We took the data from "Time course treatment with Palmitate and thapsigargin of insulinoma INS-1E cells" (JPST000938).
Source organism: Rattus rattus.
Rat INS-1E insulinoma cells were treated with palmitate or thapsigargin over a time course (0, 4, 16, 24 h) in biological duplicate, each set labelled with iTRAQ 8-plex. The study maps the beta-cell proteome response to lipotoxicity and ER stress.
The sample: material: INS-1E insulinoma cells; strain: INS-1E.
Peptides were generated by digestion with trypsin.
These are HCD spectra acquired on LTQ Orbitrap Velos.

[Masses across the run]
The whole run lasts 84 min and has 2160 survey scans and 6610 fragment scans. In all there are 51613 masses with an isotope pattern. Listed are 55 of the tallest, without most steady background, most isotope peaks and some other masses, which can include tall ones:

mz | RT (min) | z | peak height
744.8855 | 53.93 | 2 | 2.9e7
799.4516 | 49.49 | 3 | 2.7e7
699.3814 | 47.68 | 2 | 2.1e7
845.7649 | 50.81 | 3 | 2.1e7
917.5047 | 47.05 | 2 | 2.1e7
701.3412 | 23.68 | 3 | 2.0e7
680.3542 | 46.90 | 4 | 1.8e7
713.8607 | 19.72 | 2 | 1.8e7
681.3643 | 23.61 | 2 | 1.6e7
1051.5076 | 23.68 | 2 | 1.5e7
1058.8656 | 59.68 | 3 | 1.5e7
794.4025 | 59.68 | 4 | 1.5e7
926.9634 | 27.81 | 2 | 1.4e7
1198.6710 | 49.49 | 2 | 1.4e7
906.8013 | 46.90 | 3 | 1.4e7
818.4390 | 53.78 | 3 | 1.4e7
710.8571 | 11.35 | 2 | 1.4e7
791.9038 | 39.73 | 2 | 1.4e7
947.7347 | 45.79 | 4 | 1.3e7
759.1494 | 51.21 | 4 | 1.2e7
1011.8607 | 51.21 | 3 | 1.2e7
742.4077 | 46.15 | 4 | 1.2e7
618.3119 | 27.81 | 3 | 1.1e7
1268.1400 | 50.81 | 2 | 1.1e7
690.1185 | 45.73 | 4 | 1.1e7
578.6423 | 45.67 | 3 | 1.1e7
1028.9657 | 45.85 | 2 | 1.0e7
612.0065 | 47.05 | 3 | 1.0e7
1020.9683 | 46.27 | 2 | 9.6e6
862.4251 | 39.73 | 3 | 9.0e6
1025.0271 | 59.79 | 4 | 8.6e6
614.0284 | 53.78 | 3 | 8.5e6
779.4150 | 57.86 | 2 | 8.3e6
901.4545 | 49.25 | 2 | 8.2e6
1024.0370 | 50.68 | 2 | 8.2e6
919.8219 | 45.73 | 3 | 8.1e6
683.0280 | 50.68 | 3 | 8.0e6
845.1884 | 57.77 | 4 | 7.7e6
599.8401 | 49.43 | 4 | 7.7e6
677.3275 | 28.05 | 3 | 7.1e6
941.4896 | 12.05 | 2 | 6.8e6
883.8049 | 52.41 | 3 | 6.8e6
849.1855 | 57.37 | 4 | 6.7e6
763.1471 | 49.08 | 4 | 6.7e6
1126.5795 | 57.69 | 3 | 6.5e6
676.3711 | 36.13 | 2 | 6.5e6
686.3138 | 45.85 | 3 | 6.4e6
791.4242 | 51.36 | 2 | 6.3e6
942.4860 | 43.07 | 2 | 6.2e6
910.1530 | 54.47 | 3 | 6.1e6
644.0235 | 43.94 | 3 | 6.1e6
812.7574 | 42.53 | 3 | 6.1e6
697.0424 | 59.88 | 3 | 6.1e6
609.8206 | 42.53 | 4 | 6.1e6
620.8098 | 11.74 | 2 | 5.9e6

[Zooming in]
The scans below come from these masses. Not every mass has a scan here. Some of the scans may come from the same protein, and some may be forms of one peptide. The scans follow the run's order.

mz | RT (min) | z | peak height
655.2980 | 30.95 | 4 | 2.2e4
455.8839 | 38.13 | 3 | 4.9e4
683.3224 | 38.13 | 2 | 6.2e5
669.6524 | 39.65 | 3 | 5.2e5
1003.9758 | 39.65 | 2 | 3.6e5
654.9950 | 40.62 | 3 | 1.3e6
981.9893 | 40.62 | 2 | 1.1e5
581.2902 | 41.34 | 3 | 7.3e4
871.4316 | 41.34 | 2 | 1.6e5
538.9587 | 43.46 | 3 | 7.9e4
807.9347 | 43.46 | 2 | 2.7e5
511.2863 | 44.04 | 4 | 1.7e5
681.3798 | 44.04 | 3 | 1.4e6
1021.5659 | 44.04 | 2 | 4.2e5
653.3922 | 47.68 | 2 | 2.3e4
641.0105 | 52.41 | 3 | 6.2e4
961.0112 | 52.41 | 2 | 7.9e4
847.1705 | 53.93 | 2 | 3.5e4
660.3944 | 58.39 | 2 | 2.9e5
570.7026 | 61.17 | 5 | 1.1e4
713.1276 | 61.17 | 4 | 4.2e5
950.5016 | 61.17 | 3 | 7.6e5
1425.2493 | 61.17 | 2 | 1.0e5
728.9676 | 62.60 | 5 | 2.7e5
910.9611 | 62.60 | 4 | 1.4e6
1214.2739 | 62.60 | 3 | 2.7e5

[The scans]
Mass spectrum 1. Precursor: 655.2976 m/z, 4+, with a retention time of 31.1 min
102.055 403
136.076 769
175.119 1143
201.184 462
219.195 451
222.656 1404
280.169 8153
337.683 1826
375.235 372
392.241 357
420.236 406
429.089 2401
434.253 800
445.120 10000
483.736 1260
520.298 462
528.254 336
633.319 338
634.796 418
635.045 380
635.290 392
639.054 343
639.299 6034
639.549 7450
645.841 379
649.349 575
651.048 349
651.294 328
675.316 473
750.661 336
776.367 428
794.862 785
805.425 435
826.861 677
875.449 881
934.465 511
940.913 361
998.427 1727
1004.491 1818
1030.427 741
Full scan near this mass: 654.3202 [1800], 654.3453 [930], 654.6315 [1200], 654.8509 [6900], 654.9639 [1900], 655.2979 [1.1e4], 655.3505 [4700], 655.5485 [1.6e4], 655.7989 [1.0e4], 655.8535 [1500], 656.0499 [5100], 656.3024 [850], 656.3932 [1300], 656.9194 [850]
Ion assignments: immonium E 102.055; immonium Y 136.076; y1+ 175.119; y3++ 222.656; y4++ 280.169; y5++ 337.683; b1+ 392.241; y7++ 483.736; b2+ 520.298; precursor-CH4SO++++ 639.299; precursor-CH4SO++++ M+1 639.549; b3+ 649.349; precursor-NH3++++ 651.048; precursor-NH3++++ M+1 651.294; b5-NH3+ 776.367; b11++ 826.861; b14++ 1030.427
Possible sequences:
1. [iTRAQ8plex]-SQESGYYDRM[Oxidation]DYEDDRLR, probability 90%

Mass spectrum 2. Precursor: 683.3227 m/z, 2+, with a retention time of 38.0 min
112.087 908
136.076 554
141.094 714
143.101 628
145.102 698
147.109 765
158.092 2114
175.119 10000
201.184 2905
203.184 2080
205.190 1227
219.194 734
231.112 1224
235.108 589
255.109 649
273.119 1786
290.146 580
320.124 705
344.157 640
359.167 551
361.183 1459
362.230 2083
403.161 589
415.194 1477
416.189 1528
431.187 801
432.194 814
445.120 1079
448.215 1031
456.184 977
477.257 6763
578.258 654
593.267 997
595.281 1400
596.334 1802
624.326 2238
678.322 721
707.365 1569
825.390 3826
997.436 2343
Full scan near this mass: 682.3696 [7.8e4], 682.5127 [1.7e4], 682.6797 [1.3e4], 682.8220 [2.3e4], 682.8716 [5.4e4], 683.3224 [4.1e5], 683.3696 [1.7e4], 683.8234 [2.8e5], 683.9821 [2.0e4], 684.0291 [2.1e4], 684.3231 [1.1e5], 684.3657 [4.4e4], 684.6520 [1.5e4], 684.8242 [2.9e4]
Ion assignments: immonium R-NH3 112.087; y1-NH3+ 158.092; y1+ 175.119; internal-FS 235.108; y2-NH3+ 273.119; y2+ 290.146; y3-NH3+ 344.157; y3+ 361.183; b1+ 362.230; y4-NH3+ 431.187; y4+ 448.215; b2+ 477.257; y5-NH3+ 578.258; y5+ 595.281; a3+ 596.334; b3+ 624.326; y6-CH4SO+ 678.322; b4-CH4SO+ 707.365; y7-CH4SO+ 825.390
Possible sequences:
1. [iTRAQ8plex]-GDFM[Oxidation]FSADR, probability 99%

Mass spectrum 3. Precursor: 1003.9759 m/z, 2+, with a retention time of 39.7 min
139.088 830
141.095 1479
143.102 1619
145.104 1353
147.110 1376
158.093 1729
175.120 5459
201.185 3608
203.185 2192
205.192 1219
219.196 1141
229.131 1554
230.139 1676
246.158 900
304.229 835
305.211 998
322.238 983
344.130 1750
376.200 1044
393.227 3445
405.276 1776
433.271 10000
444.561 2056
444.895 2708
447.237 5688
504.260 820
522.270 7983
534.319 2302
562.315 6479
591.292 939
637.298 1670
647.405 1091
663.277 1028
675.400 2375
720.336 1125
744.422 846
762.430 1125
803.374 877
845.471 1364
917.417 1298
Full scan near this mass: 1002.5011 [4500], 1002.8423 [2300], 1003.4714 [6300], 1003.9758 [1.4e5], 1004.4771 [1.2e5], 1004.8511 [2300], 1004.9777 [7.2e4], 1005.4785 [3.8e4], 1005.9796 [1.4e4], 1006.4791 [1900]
Ion assignments: y1-NH3+ 158.093; y1+ 175.120; y2-NH3+ 229.131; y2+ 246.158; intact tag 305.211; y3-NH3+ 376.200; y3+ 393.227; a1+ 405.276; b1+ 433.271; y4-H2O+ 504.260; y4+ 522.270; a2+ 534.319; b2+ 562.315; y5+ 637.298; a3+ 647.405; b3+ 675.400; y6-CH4SO+ 720.336; b4-H2O+ 744.422; b4+ 762.430; b5-H2O+ 845.471
Possible sequences:
1. [iTRAQ8plex]-QELSTVNM[Oxidation]M[Oxidation]DEFAR, probability 99%

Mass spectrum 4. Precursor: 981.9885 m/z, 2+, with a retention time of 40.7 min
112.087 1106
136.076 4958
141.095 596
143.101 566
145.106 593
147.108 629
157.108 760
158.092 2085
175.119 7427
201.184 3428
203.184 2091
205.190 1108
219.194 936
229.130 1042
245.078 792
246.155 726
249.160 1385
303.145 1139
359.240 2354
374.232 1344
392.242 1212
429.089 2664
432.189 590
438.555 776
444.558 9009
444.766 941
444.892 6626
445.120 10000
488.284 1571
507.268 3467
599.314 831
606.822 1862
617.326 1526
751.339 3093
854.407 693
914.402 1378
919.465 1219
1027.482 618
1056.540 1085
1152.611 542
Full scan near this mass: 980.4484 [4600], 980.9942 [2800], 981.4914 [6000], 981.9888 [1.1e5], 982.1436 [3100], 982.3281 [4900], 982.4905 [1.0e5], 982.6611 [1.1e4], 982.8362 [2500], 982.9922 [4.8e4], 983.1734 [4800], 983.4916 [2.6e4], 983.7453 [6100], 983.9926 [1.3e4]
Ion assignments: immonium R-NH3 112.087; immonium Y 136.076; y1-H2O+ 157.108; y1-NH3+ 158.092; y1+ 175.119; y2-NH3+ 229.130; internal-DE 245.078; y2+ 246.155; y3+ 359.240; b1+ 392.242; y4+ 488.284; b2+ 507.268; y5-H2O+ 599.314; y9++ 606.822; y5+ 617.326; b4+ 751.339; b5+ 914.402; y7-NH3+ 919.465; b6+ 1027.482
Possible sequences:
1. [iTRAQ8plex]-SDEDYLYREELAR, probability 99%

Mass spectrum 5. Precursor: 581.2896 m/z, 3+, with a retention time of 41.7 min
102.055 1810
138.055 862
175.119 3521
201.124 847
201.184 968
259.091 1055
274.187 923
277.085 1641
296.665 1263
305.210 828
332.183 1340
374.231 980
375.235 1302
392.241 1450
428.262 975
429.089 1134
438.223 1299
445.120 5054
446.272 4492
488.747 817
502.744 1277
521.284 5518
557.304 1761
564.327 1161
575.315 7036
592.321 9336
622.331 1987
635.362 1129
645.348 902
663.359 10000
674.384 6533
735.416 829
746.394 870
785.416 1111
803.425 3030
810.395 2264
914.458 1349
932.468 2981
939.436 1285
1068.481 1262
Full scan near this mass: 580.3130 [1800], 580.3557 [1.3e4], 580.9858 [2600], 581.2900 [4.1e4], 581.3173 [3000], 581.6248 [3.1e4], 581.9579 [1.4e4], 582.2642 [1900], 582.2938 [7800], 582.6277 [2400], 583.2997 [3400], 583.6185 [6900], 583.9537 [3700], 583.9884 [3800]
Ion assignments: immonium E 102.055; y1+ 175.119; internal-TV 201.124; internal-EE 259.091; y2+ 274.187; internal-M[Oxidation]E 277.085; intact tag 305.210; y3+ 375.235; b1+ 392.241; y4-H2O+ 428.262; y4+ 446.272; b2+ 521.284; y5-H2O+ 557.304; a3+ 564.327; y5+ 575.315; b3+ 592.321; a4+ 635.362; b4-H2O+ 645.348; b4+ 663.359; y6+ 674.384; b5-CH4SO+ 746.394; y7-H2O+ 785.416; y7+ 803.425; b5+ 810.395; y8-H2O+ 914.458; y8+ 932.468; b6+ 939.436; b7+ 1068.481
Possible sequences:
1. [iTRAQ8plex]-SEAAM[Oxidation]EEVEATVR, probability 99%

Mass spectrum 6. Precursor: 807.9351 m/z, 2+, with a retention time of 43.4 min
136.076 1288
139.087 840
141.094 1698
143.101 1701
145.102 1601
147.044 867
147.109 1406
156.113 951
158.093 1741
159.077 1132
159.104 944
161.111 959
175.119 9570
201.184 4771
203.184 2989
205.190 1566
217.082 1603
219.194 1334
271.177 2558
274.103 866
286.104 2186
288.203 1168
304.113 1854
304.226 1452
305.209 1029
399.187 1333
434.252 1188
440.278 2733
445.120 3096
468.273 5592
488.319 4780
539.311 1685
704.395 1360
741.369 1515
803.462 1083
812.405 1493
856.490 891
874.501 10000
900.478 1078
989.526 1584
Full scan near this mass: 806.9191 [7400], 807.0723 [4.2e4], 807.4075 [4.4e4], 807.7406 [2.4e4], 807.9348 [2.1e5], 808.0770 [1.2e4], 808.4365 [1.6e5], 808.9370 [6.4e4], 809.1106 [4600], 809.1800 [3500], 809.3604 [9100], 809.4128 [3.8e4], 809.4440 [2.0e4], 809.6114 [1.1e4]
Ion assignments: immonium Y 136.076; y1-NH3+ 158.093; internal-AS 159.077; y1+ 175.119; internal-SE 217.082; y2-NH3+ 271.177; internal-ASN[Deamidated] 274.103; internal-SES-H2O 286.104; y2+ 288.203; internal-SES 304.113; intact tag 305.209; a1+ 440.278; b1+ 468.273; y4+ 488.319; b2+ 539.311; y6+ 704.395; b4+ 741.369; y7+ 803.462; b5+ 812.405; y8-H2O+ 856.490; y8+ 874.501; y9+ 989.526
Possible sequences:
1. [iTRAQ8plex]-YASN[Deamidated]AVSESLIR, probability 99%

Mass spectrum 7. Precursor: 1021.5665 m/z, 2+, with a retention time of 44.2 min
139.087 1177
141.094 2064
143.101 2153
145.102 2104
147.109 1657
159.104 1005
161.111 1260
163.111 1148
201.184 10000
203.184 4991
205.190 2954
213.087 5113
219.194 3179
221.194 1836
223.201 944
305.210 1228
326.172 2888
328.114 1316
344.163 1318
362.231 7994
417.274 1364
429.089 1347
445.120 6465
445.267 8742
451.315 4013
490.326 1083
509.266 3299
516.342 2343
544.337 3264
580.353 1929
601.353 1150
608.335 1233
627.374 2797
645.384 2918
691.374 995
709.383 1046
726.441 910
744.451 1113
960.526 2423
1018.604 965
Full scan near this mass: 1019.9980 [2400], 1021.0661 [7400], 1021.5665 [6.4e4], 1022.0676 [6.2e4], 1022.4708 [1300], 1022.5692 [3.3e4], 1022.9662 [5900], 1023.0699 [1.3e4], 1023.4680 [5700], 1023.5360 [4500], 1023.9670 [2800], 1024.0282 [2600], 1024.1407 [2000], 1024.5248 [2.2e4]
Ion assignments: intact tag 305.210; internal-PDL 326.172; internal-DPD 328.114; b1+ 362.231; b2-CH4SO+ 445.267; y1+ 451.315; b2+ 509.266; b3-CH4SO+ 544.337; y2+ 580.353; b3+ 608.335; b4-CH4SO+ 645.384; b4-H2O+ 691.374; b4+ 709.383; b5-CH4SO+ 744.451; b7-CH4SO+ 960.526; y6+ 1018.604
Possible sequences:
1. [iTRAQ8plex]-GM[Oxidation]VTVTDPDLIEK[iTRAQ8plex], probability 99%

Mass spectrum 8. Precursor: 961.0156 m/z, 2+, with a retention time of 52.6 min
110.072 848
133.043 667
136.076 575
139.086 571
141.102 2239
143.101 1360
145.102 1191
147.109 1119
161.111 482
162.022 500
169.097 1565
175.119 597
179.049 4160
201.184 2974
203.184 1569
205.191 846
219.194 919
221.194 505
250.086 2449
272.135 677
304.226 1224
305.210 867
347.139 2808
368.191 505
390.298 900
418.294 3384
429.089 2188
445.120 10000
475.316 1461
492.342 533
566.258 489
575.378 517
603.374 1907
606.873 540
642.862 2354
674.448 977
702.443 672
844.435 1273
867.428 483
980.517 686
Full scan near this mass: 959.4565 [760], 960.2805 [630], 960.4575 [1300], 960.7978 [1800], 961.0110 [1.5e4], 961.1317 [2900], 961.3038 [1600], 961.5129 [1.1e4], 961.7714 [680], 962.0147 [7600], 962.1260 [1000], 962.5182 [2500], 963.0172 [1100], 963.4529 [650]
Ion assignments: immonium C(cam) 133.043; y1+ 179.049; y2+ 250.086; intact tag 305.210; y3+ 347.139; a1+ 390.298; b1+ 418.294; b2+ 475.316; a3+ 575.378; b3+ 603.374; a4+ 674.448; b4+ 702.443; y7+ 844.435
Possible sequences:
1. [iTRAQ8plex]-LGQVM[Oxidation]LDRDIIPAC[Carbamidomethyl], probability 99%

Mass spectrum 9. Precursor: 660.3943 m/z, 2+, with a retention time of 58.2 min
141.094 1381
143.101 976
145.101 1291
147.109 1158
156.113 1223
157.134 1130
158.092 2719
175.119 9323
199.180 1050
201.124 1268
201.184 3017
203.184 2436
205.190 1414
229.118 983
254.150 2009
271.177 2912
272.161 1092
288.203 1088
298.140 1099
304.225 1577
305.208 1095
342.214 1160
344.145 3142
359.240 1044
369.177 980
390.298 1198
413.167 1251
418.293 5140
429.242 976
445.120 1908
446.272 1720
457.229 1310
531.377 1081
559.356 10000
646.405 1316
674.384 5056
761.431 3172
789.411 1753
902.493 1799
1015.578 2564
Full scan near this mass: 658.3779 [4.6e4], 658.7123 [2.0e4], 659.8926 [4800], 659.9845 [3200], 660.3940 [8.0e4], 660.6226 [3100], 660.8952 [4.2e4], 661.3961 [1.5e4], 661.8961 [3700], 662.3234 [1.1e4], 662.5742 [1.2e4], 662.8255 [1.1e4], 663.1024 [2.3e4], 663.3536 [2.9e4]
Ion assignments: y1-NH3+ 158.092; y1+ 175.119; internal-LS 201.124; internal-LD 229.118; internal-LSA-H2O 254.150; y2-NH3+ 271.177; internal-LSA 272.161; y2+ 288.203; intact tag 305.208; y3-NH3+ 342.214; internal-LDD 344.145; y3+ 359.240; a1+ 390.298; b1+ 418.293; y4-NH3+ 429.242; y4+ 446.272; internal-LDDL 457.229; b2+ 531.377; y5+ 559.356; b3+ 646.405; y6+ 674.384; b4+ 761.431; y7+ 789.411; y8+ 902.493
Possible sequences:
1. [iTRAQ8plex]-LLDDLSALR, probability 99%

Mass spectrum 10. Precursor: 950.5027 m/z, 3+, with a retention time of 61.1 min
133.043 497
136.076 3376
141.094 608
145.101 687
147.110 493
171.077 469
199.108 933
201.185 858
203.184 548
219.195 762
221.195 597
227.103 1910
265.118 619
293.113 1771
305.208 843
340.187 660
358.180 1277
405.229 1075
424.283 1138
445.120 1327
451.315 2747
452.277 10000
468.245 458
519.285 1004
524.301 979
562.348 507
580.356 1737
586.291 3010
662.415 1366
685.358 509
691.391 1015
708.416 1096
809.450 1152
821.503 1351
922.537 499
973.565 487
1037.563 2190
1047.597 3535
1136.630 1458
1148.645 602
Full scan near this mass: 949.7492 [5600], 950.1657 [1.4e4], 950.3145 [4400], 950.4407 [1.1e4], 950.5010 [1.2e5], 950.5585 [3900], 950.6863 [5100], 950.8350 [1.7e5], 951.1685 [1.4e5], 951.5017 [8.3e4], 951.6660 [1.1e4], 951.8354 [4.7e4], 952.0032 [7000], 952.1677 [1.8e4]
Ion assignments: immonium C(cam) 133.043; immonium Y 136.076; internal-TP 199.108; internal-PE 227.103; internal-YE-CO 265.118; internal-YE 293.113; intact tag 305.208; internal-PEL 340.187; internal-PLM[Oxidation] 358.180; a1+ 424.283; y1+ 451.315; b1+ 452.277; internal-PELQ 468.245; y6++ 524.301; y2-H2O+ 562.348; y2+ 580.356; internal-PLM[Oxidation]LD 586.291; b3+ 662.415; internal-PLM[Oxidation]LDV 685.358; y3-NH3+ 691.391; y3+ 708.416; b4+ 809.450; y4+ 821.503; b5+ 922.537; b6-CH4SO+ 973.565; b6+ 1037.563; y6+ 1047.597; b7+ 1136.630; y7+ 1148.645
Possible sequences:
1. [iTRAQ8plex]-FPLM[Oxidation]LDVYELC[Carbamidomethyl]TPELQEK[iTRAQ8plex], probability 99%

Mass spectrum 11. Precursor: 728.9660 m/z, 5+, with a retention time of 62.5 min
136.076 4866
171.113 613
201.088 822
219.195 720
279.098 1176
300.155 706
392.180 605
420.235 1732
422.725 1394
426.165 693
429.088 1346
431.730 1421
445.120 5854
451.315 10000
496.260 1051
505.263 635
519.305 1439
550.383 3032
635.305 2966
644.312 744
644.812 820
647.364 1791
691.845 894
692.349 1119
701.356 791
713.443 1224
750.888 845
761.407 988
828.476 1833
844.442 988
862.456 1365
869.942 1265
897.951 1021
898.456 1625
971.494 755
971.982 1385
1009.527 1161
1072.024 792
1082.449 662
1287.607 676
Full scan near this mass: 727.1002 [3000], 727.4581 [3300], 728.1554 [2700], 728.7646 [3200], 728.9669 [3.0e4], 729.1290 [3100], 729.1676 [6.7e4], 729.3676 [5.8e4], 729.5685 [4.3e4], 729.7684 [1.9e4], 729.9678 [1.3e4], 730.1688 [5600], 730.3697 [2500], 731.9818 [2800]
Ion assignments: immonium Y 136.076; internal-VA 171.113; internal-AE 201.088; internal-YD 279.098; internal-VAE 300.155; internal-YDI 392.180; b1+ 420.235; internal-FYD 426.165; y1+ 451.315; b2+ 519.305; y2+ 550.383; b3+ 647.364; y3+ 713.443; b4+ 761.407; y4+ 828.476; b5-H2O+ 844.442; b5+ 862.456; y13++ 897.951; y13++ M+1 898.456; y14++ 971.494; y14++ M+1 971.982; b6+ 1009.527; b8+ 1287.607
Possible sequences:
1. [iTRAQ8plex]-DVQNTFYDIVAEFGPM[Oxidation]EHTQAVDYVK[iTRAQ8plex], probability 99%

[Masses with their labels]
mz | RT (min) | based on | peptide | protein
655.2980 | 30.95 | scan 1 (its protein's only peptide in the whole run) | [iTRAQ8plex]-SQESGYYDRM[Oxidation]DYEDDRLR | Matr3 (rests on one peptide)
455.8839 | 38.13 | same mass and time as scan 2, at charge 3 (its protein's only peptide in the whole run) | [iTRAQ8plex]-GDFM[Oxidation]FSADR | Uprt (rests on one peptide)
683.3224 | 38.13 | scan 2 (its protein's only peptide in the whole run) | [iTRAQ8plex]-GDFM[Oxidation]FSADR | Uprt (rests on one peptide)
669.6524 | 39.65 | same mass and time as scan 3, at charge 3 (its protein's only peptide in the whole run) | [iTRAQ8plex]-QELSTVNM[Oxidation]M[Oxidation]DEFAR | Get1 (rests on one peptide)
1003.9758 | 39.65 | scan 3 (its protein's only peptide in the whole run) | [iTRAQ8plex]-QELSTVNM[Oxidation]M[Oxidation]DEFAR | Get1 (rests on one peptide)
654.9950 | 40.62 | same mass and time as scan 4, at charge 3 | [iTRAQ8plex]-SDEDYLYREELAR | Por
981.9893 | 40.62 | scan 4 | [iTRAQ8plex]-SDEDYLYREELAR | Por
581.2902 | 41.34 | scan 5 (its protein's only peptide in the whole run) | [iTRAQ8plex]-SEAAM[Oxidation]EEVEATVR | Hscb (rests on one peptide)
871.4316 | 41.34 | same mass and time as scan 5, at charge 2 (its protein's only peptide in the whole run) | [iTRAQ8plex]-SEAAM[Oxidation]EEVEATVR | Hscb (rests on one peptide)
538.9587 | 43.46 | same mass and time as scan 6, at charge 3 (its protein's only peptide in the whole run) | [iTRAQ8plex]-YASN[Deamidated]AVSESLIR | Dnpep (rests on one peptide)
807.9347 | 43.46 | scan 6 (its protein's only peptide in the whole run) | [iTRAQ8plex]-YASN[Deamidated]AVSESLIR | Dnpep (rests on one peptide)
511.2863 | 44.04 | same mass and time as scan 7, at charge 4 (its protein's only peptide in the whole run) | [iTRAQ8plex]-GM[Oxidation]VTVTDPDLIEK[iTRAQ8plex] | Uba6 (rests on one peptide)
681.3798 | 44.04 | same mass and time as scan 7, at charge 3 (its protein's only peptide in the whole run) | [iTRAQ8plex]-GM[Oxidation]VTVTDPDLIEK[iTRAQ8plex] | Uba6 (rests on one peptide)
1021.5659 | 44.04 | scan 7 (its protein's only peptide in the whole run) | [iTRAQ8plex]-GM[Oxidation]VTVTDPDLIEK[iTRAQ8plex] | Uba6 (rests on one peptide)
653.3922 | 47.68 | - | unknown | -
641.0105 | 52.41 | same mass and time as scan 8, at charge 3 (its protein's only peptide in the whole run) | [iTRAQ8plex]-LGQVM[Oxidation]LDRDIIPAC[Carbamidomethyl] | Mtg1 (rests on one peptide)
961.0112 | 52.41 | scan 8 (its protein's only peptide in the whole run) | [iTRAQ8plex]-LGQVM[Oxidation]LDRDIIPAC[Carbamidomethyl] | Mtg1 (rests on one peptide)
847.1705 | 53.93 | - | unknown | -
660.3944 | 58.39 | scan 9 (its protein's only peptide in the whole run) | [iTRAQ8plex]-LLDDLSALR | Numa1 (rests on one peptide)
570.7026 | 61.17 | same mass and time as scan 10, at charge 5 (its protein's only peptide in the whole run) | [iTRAQ8plex]-FPLM[Oxidation]LDVYELC[Carbamidomethyl]TPELQEK[iTRAQ8plex] | Usp14 (rests on one peptide)
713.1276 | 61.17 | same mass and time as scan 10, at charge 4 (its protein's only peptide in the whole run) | [iTRAQ8plex]-FPLM[Oxidation]LDVYELC[Carbamidomethyl]TPELQEK[iTRAQ8plex] | Usp14 (rests on one peptide)
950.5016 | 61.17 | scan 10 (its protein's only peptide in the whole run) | [iTRAQ8plex]-FPLM[Oxidation]LDVYELC[Carbamidomethyl]TPELQEK[iTRAQ8plex] | Usp14 (rests on one peptide)
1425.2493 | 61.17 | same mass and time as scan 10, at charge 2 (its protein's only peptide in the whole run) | [iTRAQ8plex]-FPLM[Oxidation]LDVYELC[Carbamidomethyl]TPELQEK[iTRAQ8plex] | Usp14 (rests on one peptide)
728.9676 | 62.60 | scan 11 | [iTRAQ8plex]-DVQNTFYDIVAEFGPM[Oxidation]EHTQAVDYVK[iTRAQ8plex] | Por
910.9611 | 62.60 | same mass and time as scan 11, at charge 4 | [iTRAQ8plex]-DVQNTFYDIVAEFGPM[Oxidation]EHTQAVDYVK[iTRAQ8plex] | Por
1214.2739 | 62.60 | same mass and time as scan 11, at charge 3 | [iTRAQ8plex]-DVQNTFYDIVAEFGPM[Oxidation]EHTQAVDYVK[iTRAQ8plex] | Por

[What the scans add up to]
- Scans 4 and 11: 2 peptides of NADPH--cytochrome P450 reductase (Por, P00388, Rattus norvegicus). These scans cover residues 569-581 and 639-664 of its 678 residues.